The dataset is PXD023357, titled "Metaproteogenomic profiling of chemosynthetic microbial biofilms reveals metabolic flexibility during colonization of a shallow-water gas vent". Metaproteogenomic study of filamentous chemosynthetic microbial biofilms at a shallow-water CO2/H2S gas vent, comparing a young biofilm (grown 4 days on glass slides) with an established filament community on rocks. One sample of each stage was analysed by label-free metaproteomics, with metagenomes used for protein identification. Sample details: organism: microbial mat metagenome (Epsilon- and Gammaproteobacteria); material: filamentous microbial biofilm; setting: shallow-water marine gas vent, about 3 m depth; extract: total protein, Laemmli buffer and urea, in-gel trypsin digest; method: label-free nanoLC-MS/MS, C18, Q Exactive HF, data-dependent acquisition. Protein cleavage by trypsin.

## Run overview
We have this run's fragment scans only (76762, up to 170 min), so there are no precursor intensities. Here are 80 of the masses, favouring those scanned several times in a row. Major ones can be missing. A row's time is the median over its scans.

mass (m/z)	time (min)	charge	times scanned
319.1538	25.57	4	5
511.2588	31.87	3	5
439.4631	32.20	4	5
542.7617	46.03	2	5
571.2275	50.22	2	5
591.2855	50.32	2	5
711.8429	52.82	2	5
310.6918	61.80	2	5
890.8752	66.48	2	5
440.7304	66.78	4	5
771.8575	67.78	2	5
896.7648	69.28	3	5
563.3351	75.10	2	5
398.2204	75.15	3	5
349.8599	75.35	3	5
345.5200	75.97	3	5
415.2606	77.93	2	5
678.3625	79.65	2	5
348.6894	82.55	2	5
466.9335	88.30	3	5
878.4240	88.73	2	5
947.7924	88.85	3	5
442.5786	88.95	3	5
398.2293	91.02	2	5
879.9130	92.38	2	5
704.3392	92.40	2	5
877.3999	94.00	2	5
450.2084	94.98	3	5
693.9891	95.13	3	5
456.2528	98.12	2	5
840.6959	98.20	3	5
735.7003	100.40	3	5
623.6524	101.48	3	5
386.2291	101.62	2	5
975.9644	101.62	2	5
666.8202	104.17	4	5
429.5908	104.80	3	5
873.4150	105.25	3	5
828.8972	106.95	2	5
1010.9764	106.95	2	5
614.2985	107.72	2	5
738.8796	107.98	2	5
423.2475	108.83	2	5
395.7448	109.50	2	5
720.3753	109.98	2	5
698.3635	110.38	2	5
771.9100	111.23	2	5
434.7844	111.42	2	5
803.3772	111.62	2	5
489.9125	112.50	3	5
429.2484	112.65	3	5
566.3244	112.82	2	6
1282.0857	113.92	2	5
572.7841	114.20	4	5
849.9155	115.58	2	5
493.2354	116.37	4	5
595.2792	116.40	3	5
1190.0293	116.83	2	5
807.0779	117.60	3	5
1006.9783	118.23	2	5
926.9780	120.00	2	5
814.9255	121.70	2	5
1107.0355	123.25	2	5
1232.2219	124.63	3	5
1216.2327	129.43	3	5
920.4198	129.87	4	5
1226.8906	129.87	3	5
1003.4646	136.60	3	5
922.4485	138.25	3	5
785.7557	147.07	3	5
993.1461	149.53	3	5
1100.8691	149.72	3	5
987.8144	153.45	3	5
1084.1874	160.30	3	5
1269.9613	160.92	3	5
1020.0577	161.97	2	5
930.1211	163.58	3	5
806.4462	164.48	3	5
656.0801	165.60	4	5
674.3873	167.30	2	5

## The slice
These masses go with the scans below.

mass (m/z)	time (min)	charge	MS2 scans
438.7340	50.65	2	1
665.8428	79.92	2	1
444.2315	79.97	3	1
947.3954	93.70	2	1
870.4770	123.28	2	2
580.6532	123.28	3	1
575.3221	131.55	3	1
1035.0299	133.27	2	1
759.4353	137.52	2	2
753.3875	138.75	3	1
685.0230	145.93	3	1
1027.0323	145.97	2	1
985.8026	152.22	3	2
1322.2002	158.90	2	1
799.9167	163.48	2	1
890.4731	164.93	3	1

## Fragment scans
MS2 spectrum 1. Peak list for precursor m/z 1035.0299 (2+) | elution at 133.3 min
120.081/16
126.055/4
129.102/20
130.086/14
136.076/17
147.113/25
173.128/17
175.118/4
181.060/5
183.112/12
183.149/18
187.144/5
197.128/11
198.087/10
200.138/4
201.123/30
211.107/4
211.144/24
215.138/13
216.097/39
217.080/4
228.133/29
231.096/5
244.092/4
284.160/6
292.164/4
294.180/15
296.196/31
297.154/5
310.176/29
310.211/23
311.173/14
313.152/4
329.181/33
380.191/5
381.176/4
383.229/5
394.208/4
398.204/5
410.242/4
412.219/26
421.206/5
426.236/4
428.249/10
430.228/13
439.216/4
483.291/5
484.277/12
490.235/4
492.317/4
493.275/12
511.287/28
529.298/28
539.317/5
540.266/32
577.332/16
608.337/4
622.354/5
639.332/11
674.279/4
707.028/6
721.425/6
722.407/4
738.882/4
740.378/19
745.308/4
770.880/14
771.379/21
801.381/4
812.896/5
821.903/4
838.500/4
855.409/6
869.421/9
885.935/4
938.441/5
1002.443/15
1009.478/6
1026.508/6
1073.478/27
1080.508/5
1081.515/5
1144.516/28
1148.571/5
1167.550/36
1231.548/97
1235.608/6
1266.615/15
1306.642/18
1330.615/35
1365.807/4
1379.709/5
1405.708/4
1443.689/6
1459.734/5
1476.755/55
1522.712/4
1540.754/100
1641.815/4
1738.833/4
Peptide call: VTLNTPLVSAAM(ox)DTVTEYK (99%)
Fragment ions: y1 (147.113) | y2 (310.176) | y3 (439.216) | y4 (540.266) | y5 (639.332) | y6 (740.378) | y7 (855.409) | y8 (1002.443) | y9 (1073.478) | y10 (1144.516) | y11 (1231.548) | y12 (1330.615) | y13 (1443.689) | y14 (1540.754) | y14++ (770.880) | y15 (1641.815) | b2 (201.123) | b4 (428.249) | b5 (529.298) | b8 (838.500) | y1-H2O (129.102) | y1-NH3 (130.086) | y2-H2O (292.164) | y3-H2O (421.206) | y8-CH4SO (938.441) | y9-CH4SO (1009.478) | y11-CH4SO (1167.550) | y12-CH4SO (1266.615) | y13-CH4SO (1379.709) | y14-CH4SO (1476.755) | y14-CH4SO++ (738.882) | y15-NH3++ (812.896) | y16-H2O++ (869.421) | b2-H2O (183.112) | b3-H2O (296.196) | b4-H2O (410.242) | b5-H2O (511.287) | b6-H2O (608.337) | b7-H2O (721.425) | b7-NH3 (722.407) | a2 (173.128) | precursor-NH3++ (1026.508) | PL-CO internal (183.149) | TL-CO internal (187.144) | TL-H2O internal (197.128) | NT-H2O internal (198.087) | LN-CO internal (200.138) | PL internal (211.144) | TL internal (215.138) | NT internal (216.097) | DT internal (217.080) | LN internal (228.133) | TE internal (231.096) | PLV internal (310.211) | TLN-H2O internal (311.173) | NTP internal (313.152) | TLN internal (329.181) | LNTP internal (426.236) | TLNT internal (430.228) | PLVSAA internal (539.317) | imm Y (136.076) | y14++ isotope (771.379)

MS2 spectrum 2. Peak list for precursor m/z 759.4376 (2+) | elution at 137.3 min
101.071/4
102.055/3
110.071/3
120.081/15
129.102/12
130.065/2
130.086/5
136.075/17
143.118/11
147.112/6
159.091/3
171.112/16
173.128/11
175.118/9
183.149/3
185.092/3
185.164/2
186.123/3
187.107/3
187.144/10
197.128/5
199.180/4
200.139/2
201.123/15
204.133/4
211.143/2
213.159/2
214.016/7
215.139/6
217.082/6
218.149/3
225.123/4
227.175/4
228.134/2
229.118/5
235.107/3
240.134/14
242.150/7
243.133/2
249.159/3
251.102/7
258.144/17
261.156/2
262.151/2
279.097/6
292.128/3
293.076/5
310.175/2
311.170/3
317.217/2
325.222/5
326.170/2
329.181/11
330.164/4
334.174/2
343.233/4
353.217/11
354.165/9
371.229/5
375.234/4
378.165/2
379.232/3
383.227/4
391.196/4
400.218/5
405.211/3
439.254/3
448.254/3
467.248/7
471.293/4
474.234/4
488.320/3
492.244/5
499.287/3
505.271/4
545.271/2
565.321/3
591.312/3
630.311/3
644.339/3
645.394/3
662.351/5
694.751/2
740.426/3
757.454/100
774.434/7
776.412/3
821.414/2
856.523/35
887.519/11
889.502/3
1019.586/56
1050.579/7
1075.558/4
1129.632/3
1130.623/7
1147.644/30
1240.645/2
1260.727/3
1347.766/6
Peptide call: AVSLQYVPTAILSR (99%)
Fragment ions: y1 (175.118) | y2 (262.151) | y3 (375.234) | y4 (488.320) | y7 (757.454) | y7++ (379.232) | y8 (856.523) | y9 (1019.586) | y10 (1147.644) | y11 (1260.727) | y12 (1347.766) | b2 (171.112) | b3 (258.144) | b4 (371.229) | b5 (499.287) | b6 (662.351) | y4-NH3 (471.293) | y7-NH3 (740.426) | y10-H2O (1129.632) | y10-NH3 (1130.623) | y10-H2O++ (565.321) | b3-H2O (240.134) | b4-H2O (353.217) | b6-H2O (644.339) | a2 (143.118) | a4 (343.233) | SL-CO internal (173.128) | VS internal (187.107) | VP internal (197.128) | IL-CO internal (199.180) | SL internal (201.123) | IL internal (227.175) | LQ internal (242.150) | QY internal (292.128) | SLQ-H2O internal (311.170) | SLQ internal (329.181) | PTAI internal (383.227) | QYV internal (391.196) | LQY internal (405.211) | SLQY internal (492.244) | imm Q (101.071) | imm Y (136.075)

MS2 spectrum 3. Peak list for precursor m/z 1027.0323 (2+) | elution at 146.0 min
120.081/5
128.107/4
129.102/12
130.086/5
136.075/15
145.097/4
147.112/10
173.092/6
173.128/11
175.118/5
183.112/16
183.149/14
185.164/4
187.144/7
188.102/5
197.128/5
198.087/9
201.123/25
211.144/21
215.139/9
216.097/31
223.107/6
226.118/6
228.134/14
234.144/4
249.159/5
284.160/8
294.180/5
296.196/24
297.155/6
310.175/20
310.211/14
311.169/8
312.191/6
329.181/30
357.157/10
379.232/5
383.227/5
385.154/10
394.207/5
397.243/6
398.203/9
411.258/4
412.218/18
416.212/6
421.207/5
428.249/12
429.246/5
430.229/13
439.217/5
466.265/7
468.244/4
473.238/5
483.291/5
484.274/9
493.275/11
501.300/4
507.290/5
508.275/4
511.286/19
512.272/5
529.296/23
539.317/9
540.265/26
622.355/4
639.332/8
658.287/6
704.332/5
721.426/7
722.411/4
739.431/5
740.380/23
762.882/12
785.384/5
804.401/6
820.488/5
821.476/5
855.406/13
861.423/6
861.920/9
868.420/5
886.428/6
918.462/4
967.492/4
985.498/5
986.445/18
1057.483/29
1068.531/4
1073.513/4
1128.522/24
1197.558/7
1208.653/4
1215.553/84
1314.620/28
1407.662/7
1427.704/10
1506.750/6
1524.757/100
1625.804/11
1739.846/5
Relative to scan 1, the neutral mass is about 16.00 Da lighter. Recurring here: scan 1's b5, y1, y2, y3, y4, y5, y6 and y7. Shifted by that mass: scan 1's y8 to 986.445, y9 to 1057.483, y10 to 1128.522, y11 to 1215.553, y12 to 1314.620.
Peptide call: VTLNTPLVSAAMDTVTEYK (99%)
Fragment ions: y1 (147.112) | y2 (310.175) | y3 (439.217) | y4 (540.265) | y5 (639.332) | y6 (740.380) | y7 (855.406) | y8 (986.445) | y9 (1057.483) | y10 (1128.522) | y11 (1215.553) | y12 (1314.620) | y13 (1427.704) | y14 (1524.757) | y14++ (762.882) | y15 (1625.804) | y16 (1739.846) | b2 (201.123) | b4 (428.249) | b5 (529.296) | b7 (739.431) | y1-H2O (129.102) | y1-NH3 (130.086) | y3-H2O (421.207) | y14-H2O (1506.750) | y15-H2O++ (804.401) | y16-H2O++ (861.423) | y16-NH3++ (861.920) | y17-NH3++ (918.462) | b2-H2O (183.112) | b3-H2O (296.196) | b5-H2O (511.286) | b5-NH3 (512.272) | b7-H2O (721.426) | b7-NH3 (722.411) | b8-H2O (820.488) | b8-NH3 (821.476) | a2 (173.128) | a5 (501.300) | PL-CO internal (183.149) | TL-CO internal (187.144) | NT-CO internal (188.102) | TL-H2O internal (197.128) | NT-H2O internal (198.087) | PL internal (211.144) | TL internal (215.139) | NT internal (216.097) | LN internal (228.134) | TPL-H2O internal (294.180) | PLV internal (310.211) | TLN-H2O internal (311.169) | TPL internal (312.191) | TLN internal (329.181) | PLVS internal (397.243) | TPLV internal (411.258) | TLNT internal (430.229) | PLVSAA internal (539.317) | imm Y (136.075)

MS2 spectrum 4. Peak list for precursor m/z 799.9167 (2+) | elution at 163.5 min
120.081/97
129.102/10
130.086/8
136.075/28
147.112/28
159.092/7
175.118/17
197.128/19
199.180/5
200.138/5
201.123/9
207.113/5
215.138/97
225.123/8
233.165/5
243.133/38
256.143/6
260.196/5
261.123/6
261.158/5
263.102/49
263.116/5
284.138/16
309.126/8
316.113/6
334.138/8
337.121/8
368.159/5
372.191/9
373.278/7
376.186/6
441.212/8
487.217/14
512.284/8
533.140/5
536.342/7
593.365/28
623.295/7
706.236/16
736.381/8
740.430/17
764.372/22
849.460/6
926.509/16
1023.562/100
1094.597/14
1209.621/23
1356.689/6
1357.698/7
Peptide call: Q(deam)LFDAPWFGYLLK (90%)
Fragment ions: y1 (147.112) | y2 (260.196) | y3 (373.278) | y4 (536.342) | y5 (593.365) | y6 (740.430) | y7 (926.509) | y8 (1023.562) | y8++ (512.284) | y9 (1094.597) | y10 (1209.621) | y11 (1356.689) | b2 (243.133) | y1-H2O (129.102) | y1-NH3 (130.086) | b2-H2O (225.123) | b3-H2O (372.191) | b4-H2O (487.217) | a2 (215.138) | LF-CO internal (233.165) | PW-CO internal (256.143) | LF internal (261.158) | FD internal (263.102) | PW internal (284.138) | FDA internal (334.138) | FGY internal (368.159) | LFD internal (376.186) | PWFGYL internal (764.372) | imm F (120.081) | imm Y (136.075) | imm W (159.092) | y11 isotope (1357.698)

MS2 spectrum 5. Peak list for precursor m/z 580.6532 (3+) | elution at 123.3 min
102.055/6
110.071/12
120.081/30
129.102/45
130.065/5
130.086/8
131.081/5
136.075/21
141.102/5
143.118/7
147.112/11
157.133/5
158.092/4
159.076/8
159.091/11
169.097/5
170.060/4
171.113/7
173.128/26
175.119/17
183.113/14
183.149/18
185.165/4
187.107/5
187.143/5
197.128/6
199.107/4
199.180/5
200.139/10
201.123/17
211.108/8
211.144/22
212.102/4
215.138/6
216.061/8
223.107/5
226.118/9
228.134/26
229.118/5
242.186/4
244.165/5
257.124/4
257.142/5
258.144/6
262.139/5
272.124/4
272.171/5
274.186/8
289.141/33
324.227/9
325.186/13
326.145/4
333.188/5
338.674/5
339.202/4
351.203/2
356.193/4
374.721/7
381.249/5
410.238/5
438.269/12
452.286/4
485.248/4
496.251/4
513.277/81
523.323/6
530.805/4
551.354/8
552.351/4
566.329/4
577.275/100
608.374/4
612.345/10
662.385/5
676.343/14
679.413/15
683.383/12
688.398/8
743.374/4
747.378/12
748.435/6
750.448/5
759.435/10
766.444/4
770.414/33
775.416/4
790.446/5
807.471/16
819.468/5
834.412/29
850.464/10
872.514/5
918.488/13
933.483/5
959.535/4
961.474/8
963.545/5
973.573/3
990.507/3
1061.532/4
Peptide call: INPLIGAAGVSAVPM(ox)SAR (99%)
Fragment ions: y1 (175.119) | y3 (333.188) | y5 (577.275) | y5++ (289.141) | y6 (676.343) | y6++ (338.674) | y7 (747.378) | y8 (834.412) | y9 (933.483) | y10 (990.507) | y11 (1061.532) | b2 (228.134) | b3 (325.186) | b4 (438.269) | b5 (551.354) | b6 (608.374) | b7 (679.413) | b8 (750.448) | b9 (807.471) | y1-NH3 (158.092) | y5-CH4SO (513.277) | y5-CH4SO++ (257.142) | y6-CH4SO (612.345) | y7-CH4SO (683.383) | y8-CH4SO (770.414) | b2-NH3 (211.108) | b7-NH3 (662.385) | b9-NH3 (790.446) | a2 (200.139) | GAAG internal (257.124) | VSA internal (258.144) | PLI internal (324.227) | PLIG internal (381.249) | PLIGA internal (452.286) | PLIGAA internal (523.323)

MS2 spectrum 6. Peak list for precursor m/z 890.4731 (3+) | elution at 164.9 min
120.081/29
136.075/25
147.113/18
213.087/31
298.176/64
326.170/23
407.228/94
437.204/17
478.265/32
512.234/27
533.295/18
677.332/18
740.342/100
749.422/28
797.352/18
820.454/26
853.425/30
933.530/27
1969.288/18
Peptide call: (+26)-EGIEGIDLIVANTDAQALAASIAPYK (40%)
Fragment ions: y1 (147.113) | y3 (407.228) | y4 (478.265) | y7 (749.422) | y8 (820.454) | y9 (933.530) | b2 (213.087) | b3 (326.170) | b5 (512.234) | b7 (740.342) | b8 (853.425) | b4-H2O (437.204) | a3 (298.176) | imm Y (136.075)

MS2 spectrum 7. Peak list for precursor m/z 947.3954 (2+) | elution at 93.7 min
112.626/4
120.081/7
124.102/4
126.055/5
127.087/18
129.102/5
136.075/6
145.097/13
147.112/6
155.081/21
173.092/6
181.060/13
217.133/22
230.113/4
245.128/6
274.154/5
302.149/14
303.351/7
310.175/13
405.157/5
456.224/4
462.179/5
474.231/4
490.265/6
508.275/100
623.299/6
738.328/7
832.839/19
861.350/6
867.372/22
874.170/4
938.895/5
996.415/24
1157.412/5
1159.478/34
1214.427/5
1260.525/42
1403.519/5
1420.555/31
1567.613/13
Peptide call: TAGPFC(cam)TYEEDDPTYK (99%)
Fragment ions: y1 (147.112) | y2 (310.175) | y4 (508.275) | y5 (623.299) | y6 (738.328) | y7 (867.372) | y8 (996.415) | y9 (1159.478) | y10 (1260.525) | y11 (1420.555) | y12 (1567.613) | y13++ (832.839) | y14++ (861.350) | b2 (173.092) | b3 (230.113) | b5 (474.231) | y1-H2O (129.102) | y4-H2O (490.265) | y11-NH3 (1403.519) | b2-H2O (155.081) | b5-H2O (456.224) | a2 (145.097) | PF-CO internal (217.133) | PF internal (245.128) | GPF internal (302.149) | PFC(cam) internal (405.157) | GPFC(cam) internal (462.179) | imm F (120.081) | imm Y (136.075)

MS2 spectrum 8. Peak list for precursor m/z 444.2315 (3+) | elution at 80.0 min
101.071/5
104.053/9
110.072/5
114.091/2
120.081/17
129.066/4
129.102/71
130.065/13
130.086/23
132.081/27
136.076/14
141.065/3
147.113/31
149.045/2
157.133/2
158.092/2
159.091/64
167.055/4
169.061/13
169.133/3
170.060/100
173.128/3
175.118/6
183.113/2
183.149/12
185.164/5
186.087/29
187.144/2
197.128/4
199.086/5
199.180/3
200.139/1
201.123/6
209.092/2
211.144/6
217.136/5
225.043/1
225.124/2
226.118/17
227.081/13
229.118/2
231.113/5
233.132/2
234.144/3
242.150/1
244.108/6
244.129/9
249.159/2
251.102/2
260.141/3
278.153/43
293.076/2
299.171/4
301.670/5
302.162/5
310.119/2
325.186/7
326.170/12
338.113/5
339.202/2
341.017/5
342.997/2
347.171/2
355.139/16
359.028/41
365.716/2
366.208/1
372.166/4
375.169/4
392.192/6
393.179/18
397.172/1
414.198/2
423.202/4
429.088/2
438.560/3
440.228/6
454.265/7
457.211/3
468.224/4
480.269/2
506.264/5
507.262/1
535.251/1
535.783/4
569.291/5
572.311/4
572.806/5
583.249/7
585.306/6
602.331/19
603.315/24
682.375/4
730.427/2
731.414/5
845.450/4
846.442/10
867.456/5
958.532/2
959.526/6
Peptide call: WGQIDKPIDMK (99%)
Fragment ions: y1 (147.113) | y2 (278.153) | y3 (393.179) | y4 (506.264) | y5 (603.315) | y5++ (302.162) | y6 (731.414) | y6++ (366.208) | y7 (846.442) | y8 (959.526) | y8++ (480.269) | y10++ (572.806) | b2 (244.108) | b3 (372.166) | y1-H2O (129.102) | y1-NH3 (130.086) | y2-H2O (260.141) | y3-H2O (375.169) | y5-H2O (585.306) | y9-NH3++ (535.783) | b3-NH3 (355.139) | b4-NH3 (468.224) | b5-NH3 (583.249) | precursor-NH3+++ (438.560) | GQI internal (299.171) | PID internal (326.170) | GQID internal (414.198) | IDKP internal (454.265) | PIDM internal (457.211) | imm Q (101.071) | imm M (104.053) | imm W (159.091)

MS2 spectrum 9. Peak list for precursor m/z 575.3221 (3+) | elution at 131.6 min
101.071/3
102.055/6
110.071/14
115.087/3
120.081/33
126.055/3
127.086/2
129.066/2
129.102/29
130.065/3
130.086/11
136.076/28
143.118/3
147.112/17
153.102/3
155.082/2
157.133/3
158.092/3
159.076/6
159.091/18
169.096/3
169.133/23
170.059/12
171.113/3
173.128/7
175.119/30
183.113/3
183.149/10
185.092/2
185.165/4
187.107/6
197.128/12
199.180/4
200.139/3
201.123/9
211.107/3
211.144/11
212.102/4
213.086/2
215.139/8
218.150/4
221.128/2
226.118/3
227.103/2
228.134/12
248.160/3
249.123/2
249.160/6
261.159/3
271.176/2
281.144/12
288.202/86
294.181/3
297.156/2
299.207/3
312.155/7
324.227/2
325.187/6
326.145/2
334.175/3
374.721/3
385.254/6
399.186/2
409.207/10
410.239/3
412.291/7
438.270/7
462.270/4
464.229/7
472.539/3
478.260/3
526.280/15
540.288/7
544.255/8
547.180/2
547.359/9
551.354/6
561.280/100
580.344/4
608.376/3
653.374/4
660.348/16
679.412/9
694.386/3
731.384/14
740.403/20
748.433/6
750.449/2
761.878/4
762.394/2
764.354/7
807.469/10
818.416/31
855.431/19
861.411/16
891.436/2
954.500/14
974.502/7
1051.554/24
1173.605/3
Peptide call: INPLIGAAGVSAVPM(ox)AAR (80%); INPLIGAAGVSAVPMSAR (10%)
Different peptides fit this precursor.
Fragment ions, taking the likeliest candidate: y1 (175.119) | y4 (464.229) | y5 (561.280) | y5++ (281.144) | y6 (660.348) | y7 (731.384) | y8 (818.416) | y10 (974.502) | y13 (1173.605) | b2 (228.134) | b3 (325.187) | b4 (438.270) | b5 (551.354) | b6 (608.376) | b7 (679.412) | b8 (750.449) | b9 (807.469) | y1-NH3 (158.092) | y5-NH3 (544.255) | y16-NH3++ (740.403) | b2-NH3 (211.107) | a2 (200.139) | PLI internal (324.227)

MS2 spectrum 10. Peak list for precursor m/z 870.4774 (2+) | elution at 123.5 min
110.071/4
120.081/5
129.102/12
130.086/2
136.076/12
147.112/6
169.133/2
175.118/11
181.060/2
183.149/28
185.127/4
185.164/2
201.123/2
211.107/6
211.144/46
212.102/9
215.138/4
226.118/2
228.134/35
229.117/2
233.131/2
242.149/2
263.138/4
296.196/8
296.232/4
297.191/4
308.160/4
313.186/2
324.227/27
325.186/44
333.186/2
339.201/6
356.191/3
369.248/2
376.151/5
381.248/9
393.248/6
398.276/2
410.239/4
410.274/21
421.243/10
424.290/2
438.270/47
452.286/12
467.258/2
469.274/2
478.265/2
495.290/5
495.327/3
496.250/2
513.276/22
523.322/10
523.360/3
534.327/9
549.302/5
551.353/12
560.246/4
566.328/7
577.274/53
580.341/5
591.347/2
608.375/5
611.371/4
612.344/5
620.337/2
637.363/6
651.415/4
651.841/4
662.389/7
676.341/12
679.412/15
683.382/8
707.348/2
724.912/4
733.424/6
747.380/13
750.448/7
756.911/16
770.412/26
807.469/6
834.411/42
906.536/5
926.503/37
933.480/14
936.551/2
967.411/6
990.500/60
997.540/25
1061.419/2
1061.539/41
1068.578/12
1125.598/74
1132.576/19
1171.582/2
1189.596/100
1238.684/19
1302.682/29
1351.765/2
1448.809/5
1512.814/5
Same neutral mass as scan 5, at another charge and at about the same time. Shared peaks include scan 5's y3, y5, y6, y7, y8, y9, y10 and y11.
Peptide call: INPLIGAAGVSAVPM(ox)SAR (99%)
Fragment ions: y1 (175.118) | y3 (333.186) | y5 (577.274) | y6 (676.341) | y7 (747.380) | y8 (834.411) | y9 (933.480) | y10 (990.500) | y11 (1061.539) | y12 (1132.576) | y13 (1189.596) | y14 (1302.682) | y14++ (651.841) | y16 (1512.814) | y16++ (756.911) | b2 (228.134) | b3 (325.186) | b4 (438.270) | b5 (551.353) | b6 (608.375) | b7 (679.412) | b8 (750.448) | b9 (807.469) | b10 (906.536) | y5-CH4SO (513.276) | y5-NH3 (560.246) | y6-CH4SO (612.344) | y7-CH4SO (683.382) | y8-CH4SO (770.412) | y10-CH4SO (926.503) | y11-CH4SO (997.540) | y12-CH4SO (1068.578) | y13-CH4SO (1125.598) | y13-H2O (1171.582) | y14-CH4SO (1238.684) | y15-CH4SO (1351.765) | y16-CH4SO (1448.809) | y16-CH4SO++ (724.912) | b2-NH3 (211.107) | b3-NH3 (308.160) | b4-NH3 (421.243) | b5-NH3 (534.327) | b6-NH3 (591.347) | b7-NH3 (662.389) | b8-NH3 (733.424) | a3 (297.191) | a4 (410.274) | a5 (523.360) | a7 (651.415) | PL-CO internal (183.149) | PL internal (211.144) | NP internal (212.102) | IGA internal (242.149) | IGAA internal (313.186) | PLI internal (324.227) | PLIG internal (381.248) | PLIGA internal (452.286) | PLIGAA internal (523.322)

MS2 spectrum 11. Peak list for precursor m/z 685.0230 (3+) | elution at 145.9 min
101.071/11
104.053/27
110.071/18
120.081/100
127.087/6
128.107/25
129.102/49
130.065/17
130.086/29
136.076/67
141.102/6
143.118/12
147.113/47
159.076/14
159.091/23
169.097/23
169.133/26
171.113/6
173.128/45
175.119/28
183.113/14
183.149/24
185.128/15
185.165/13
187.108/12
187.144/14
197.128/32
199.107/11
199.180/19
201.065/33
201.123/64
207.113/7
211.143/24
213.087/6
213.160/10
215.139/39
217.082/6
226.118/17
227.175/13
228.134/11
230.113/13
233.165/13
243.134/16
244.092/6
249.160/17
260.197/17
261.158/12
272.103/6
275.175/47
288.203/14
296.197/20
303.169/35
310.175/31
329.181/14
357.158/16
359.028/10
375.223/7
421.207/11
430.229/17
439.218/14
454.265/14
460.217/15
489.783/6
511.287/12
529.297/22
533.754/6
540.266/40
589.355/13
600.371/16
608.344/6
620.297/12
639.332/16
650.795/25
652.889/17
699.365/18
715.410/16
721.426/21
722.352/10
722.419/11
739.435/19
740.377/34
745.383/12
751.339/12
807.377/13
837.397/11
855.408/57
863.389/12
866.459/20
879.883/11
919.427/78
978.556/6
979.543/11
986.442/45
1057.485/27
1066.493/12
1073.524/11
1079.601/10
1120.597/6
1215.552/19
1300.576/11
The same neutral mass as scan 3, at another charge and at about the same time. Shared peaks include scan 3's y3, y4, y5, y6, y7, y8, y9 and y11.
Peptide call: VTLNTPLVSAAMDTVTEYK (99%)
Fragment ions: y1 (147.113) | y2 (310.175) | y3 (439.218) | y4 (540.266) | y5 (639.332) | y6 (740.377) | y7 (855.408) | y8 (986.442) | y9 (1057.485) | y11 (1215.552) | b2 (201.123) | b5 (529.297) | b7 (739.435) | y1-H2O (129.102) | y1-NH3 (130.086) | y3-H2O (421.207) | y7-H2O (837.397) | b2-H2O (183.113) | b3-H2O (296.197) | b5-H2O (511.287) | b6-H2O (608.344) | b7-H2O (721.426) | b10-H2O (978.556) | b10-NH3 (979.543) | a2 (173.128) | SAA internal (230.113) | TLN internal (329.181) | TLNT internal (430.229) | imm M (104.053) | imm Y (136.076)

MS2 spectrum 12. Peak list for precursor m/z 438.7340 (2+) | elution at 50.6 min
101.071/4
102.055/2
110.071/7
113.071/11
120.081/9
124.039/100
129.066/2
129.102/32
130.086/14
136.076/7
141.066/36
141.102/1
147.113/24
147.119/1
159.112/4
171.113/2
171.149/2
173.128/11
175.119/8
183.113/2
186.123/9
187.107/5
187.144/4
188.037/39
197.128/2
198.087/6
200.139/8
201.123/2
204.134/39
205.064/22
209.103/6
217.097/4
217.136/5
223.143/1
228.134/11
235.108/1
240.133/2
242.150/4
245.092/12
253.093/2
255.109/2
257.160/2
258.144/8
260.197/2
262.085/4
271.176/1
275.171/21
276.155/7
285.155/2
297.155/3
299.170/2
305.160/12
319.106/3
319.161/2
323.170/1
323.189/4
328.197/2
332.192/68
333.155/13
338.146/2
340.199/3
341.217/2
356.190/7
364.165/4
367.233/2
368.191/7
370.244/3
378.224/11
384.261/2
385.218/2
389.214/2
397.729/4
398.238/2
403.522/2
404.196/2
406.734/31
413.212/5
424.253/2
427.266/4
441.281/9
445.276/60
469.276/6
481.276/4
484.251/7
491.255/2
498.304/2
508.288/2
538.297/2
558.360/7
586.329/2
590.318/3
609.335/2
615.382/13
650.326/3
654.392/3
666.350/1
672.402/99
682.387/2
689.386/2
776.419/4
Peptide call: GM(ox)GGILGAGK (99%)
Fragment ions: y1 (147.113) | y2 (204.134) | y3 (275.171) | y4 (332.192) | y5 (445.276) | y5++ (223.143) | y6 (558.360) | y7 (615.382) | y8 (672.402) | b2 (205.064) | b3 (262.085) | b4 (319.106) | y1-H2O (129.102) | y1-NH3 (130.086) | y2-H2O (186.123) | y2-NH3 (187.107) | y3-H2O (257.160) | y3-NH3 (258.144) | b2-CH4SO (141.066) | b3-CH4SO (198.087) | b4-CH4SO (255.109) | b5-CH4SO (368.191) | b6-CH4SO (481.276) | b7-CH4SO (538.297) | b8-CH4SO (609.335) | precursor-CH4SO++ (406.734) | GA-CO internal (101.071) | GA internal (129.066) | GI internal (171.113) | GGI internal (228.134) | LGA internal (242.150) | LGAG internal (299.170) | GGIL internal (341.217)

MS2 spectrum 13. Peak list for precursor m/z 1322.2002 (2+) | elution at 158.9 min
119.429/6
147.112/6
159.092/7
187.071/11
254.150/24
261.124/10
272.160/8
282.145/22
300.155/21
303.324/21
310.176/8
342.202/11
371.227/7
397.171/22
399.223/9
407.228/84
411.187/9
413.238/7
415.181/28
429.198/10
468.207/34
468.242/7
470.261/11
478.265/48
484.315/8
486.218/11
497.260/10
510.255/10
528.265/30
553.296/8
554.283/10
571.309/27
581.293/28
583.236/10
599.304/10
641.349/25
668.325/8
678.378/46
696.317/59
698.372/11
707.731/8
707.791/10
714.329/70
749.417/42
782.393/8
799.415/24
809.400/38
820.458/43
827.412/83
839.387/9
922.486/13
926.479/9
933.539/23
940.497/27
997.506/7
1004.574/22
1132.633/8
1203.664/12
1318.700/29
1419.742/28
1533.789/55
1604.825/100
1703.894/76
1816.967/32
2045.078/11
Peptide call: EGIEGIDLIVANTDAQALAASIAPYK (99%)
Fragment ions: y1 (147.112) | y2 (310.176) | y3 (407.228) | y4 (478.265) | y6 (678.378) | y7 (749.417) | y8 (820.458) | y9 (933.539) | y10 (1004.574) | y11 (1132.633) | y12 (1203.664) | y13 (1318.700) | y14 (1419.742) | y15 (1533.789) | y16 (1604.825) | y17 (1703.894) | y18 (1816.967) | y20 (2045.078) | b2 (187.071) | b3 (300.155) | b4 (429.198) | b5 (486.218) | b6 (599.304) | b7 (714.329) | b8 (827.412) | b9 (940.497) | b3-H2O (282.145) | b4-H2O (411.187) | b5-H2O (468.207) | b6-H2O (581.293) | b7-H2O (696.317) | b8-H2O (809.400) | b9-H2O (922.486) | a3 (272.160) | a6 (571.309) | a8 (799.415) | PY internal (261.124) | IDL internal (342.202) | GIDL internal (399.223) | IEGI internal (413.238) | EGID internal (415.181)

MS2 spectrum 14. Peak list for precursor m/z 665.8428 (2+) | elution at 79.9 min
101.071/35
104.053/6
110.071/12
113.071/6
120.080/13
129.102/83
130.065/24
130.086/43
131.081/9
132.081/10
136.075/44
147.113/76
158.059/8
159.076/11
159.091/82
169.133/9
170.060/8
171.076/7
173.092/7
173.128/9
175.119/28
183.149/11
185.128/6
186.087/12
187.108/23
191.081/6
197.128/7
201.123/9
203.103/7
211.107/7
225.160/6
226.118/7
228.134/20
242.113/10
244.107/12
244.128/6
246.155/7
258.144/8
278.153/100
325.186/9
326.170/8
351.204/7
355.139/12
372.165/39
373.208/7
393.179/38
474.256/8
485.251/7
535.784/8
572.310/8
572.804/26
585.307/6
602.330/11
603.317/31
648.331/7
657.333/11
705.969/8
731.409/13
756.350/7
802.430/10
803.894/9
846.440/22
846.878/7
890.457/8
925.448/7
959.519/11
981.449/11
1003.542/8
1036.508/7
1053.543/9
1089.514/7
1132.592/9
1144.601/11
The same neutral mass as scan 8, in a different charge state and at about the same time. Shared peaks include scan 8's y1, y2, y3, y5, y6, y7, y8 and y10++.
Peptide call: WGQIDKPIDMK (99%)
Fragment ions: y1 (147.113) | y2 (278.153) | y3 (393.179) | y5 (603.317) | y6 (731.409) | y7 (846.440) | y8 (959.519) | y10 (1144.601) | y10++ (572.804) | b2 (244.107) | b3 (372.165) | b4 (485.251) | b9 (1053.543) | y1-H2O (129.102) | y1-NH3 (130.086) | y5-H2O (585.307) | y9-NH3++ (535.784) | b3-NH3 (355.139) | b9-NH3 (1036.508) | precursor-NH3++ (657.333) | GQ internal (186.087) | DK internal (244.128) | PID internal (326.170) | imm Q (101.071) | imm M (104.053) | imm W (159.091)

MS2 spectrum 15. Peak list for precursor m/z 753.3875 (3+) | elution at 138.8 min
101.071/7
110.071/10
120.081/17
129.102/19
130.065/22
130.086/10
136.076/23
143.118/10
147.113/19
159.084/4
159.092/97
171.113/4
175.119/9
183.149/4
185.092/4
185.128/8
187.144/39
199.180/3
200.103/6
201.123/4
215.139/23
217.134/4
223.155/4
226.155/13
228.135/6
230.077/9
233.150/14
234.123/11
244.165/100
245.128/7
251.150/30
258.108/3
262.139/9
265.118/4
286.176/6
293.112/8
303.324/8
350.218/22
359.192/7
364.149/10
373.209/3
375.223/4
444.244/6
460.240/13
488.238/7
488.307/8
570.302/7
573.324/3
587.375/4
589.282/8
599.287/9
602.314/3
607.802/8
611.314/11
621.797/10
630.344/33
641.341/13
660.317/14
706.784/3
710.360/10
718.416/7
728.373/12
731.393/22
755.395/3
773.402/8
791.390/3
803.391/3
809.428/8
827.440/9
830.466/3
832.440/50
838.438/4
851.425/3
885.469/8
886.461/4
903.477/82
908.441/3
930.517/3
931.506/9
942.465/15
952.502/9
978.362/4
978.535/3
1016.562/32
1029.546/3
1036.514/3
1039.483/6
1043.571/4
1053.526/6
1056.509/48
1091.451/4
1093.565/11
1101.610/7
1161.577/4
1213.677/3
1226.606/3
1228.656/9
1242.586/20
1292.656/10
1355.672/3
Peptide call: LHVGYASVDNWLATTGITDPK (50%); IHVGYASVDNWLATTGITDPK (50%)
Leucine and isoleucine cannot be told apart here.
Fragment ions, taking the likeliest candidate: y1 (147.113) | y2 (244.165) | y3 (359.192) | y4 (460.240) | y5 (573.324) | y6 (630.344) | y7 (731.393) | y8 (832.440) | y9 (903.477) | y10 (1016.562) | b2 (251.150) | b3 (350.218) | b5 (570.302) | b6 (641.341) | b7 (728.373) | b8 (827.440) | b9 (942.465) | b10 (1056.509) | b11 (1242.586) | b11++ (621.797) | b12 (1355.672) | y1-H2O (129.102) | y1-NH3 (130.086) | y2-H2O (226.155) | y9-H2O (885.469) | b7-H2O (710.360) | b8-H2O (809.428) | b10-NH3 (1039.483) | a2 (223.155) | GI-CO internal (143.118) | GI internal (171.113) | LA internal (185.128) | IT-CO internal (187.144) | IT internal (215.139) | DN internal (230.077) | LAT internal (286.176) | TTGI internal (373.209) | imm H (110.071) | imm Y (136.076) | imm W (159.092)

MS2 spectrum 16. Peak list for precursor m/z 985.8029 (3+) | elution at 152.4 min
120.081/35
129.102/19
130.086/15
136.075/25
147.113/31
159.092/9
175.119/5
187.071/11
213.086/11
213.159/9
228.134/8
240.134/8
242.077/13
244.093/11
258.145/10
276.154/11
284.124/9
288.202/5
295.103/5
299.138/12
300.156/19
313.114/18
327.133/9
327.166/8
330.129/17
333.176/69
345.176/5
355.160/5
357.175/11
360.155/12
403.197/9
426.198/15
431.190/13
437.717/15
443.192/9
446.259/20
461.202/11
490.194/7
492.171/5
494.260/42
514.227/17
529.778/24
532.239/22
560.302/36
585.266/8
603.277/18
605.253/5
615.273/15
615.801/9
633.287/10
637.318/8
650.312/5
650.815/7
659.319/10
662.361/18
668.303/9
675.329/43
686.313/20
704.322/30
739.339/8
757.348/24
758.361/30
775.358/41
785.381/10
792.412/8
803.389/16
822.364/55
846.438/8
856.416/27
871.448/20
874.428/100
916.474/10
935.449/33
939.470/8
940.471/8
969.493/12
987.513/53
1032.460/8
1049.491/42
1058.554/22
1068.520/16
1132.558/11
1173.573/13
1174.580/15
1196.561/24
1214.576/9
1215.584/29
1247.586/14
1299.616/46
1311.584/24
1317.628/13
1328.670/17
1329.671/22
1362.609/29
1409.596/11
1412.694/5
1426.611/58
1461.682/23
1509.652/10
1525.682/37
Peptide call: APDFTSAAVLADGTIVDDFNLKSHIDGK and a calcium ion in place of two protons (+37.947 Da), position not fixed by the fragments (35%)
Fragment ions: y1 (147.113) | y7 (822.364) | y8 (935.449) | y9 (1049.491) | y10 (1196.561) | y11 (1311.584) | y12 (1426.611) | y13 (1525.682) | b3 (284.124) | b4 (431.190) | b5 (532.239) | b14 (1317.628) | y1-H2O (129.102) | y1-NH3 (130.086) | y9-NH3 (1032.460) | y12-NH3 (1409.596) | b5-H2O (514.227) | b14-H2O (1299.616) | b15-H2O (1412.694) | a4 (403.197) | ADG internal (244.093) | VDD internal (330.129) | LADG internal (357.175) | PDF internal (360.155) | DDFN internal (492.171) | imm F (120.081)

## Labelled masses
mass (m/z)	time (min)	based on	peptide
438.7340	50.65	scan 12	GM(ox)GGILGAGK
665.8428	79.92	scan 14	WGQIDKPIDMK
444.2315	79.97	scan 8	WGQIDKPIDMK
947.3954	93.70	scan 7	TAGPFC(cam)TYEEDDPTYK
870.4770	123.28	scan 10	INPLIGAAGVSAVPM(ox)SAR
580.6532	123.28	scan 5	INPLIGAAGVSAVPM(ox)SAR
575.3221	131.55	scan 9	INPLIGAAGVSAVPM(ox)AAR (uncertain)
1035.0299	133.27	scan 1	VTLNTPLVSAAM(ox)DTVTEYK
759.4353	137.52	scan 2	AVSLQYVPTAILSR
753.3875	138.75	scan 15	LHVGYASVDNWLATTGITDPK (I or L uncertain)
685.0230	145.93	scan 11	VTLNTPLVSAAMDTVTEYK
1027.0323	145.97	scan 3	VTLNTPLVSAAMDTVTEYK
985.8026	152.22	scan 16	APDFTSAAVLADGTIVDDFNLKSHIDGK plus a calcium ion in place of two protons (+37.947 Da), site not determined (only a guess)
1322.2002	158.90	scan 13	EGIEGIDLIVANTDAQALAASIAPYK
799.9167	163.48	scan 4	Q(deam)LFDAPWFGYLLK
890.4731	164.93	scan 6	(+26)-EGIEGIDLIVANTDAQALAASIAPYK (only a guess)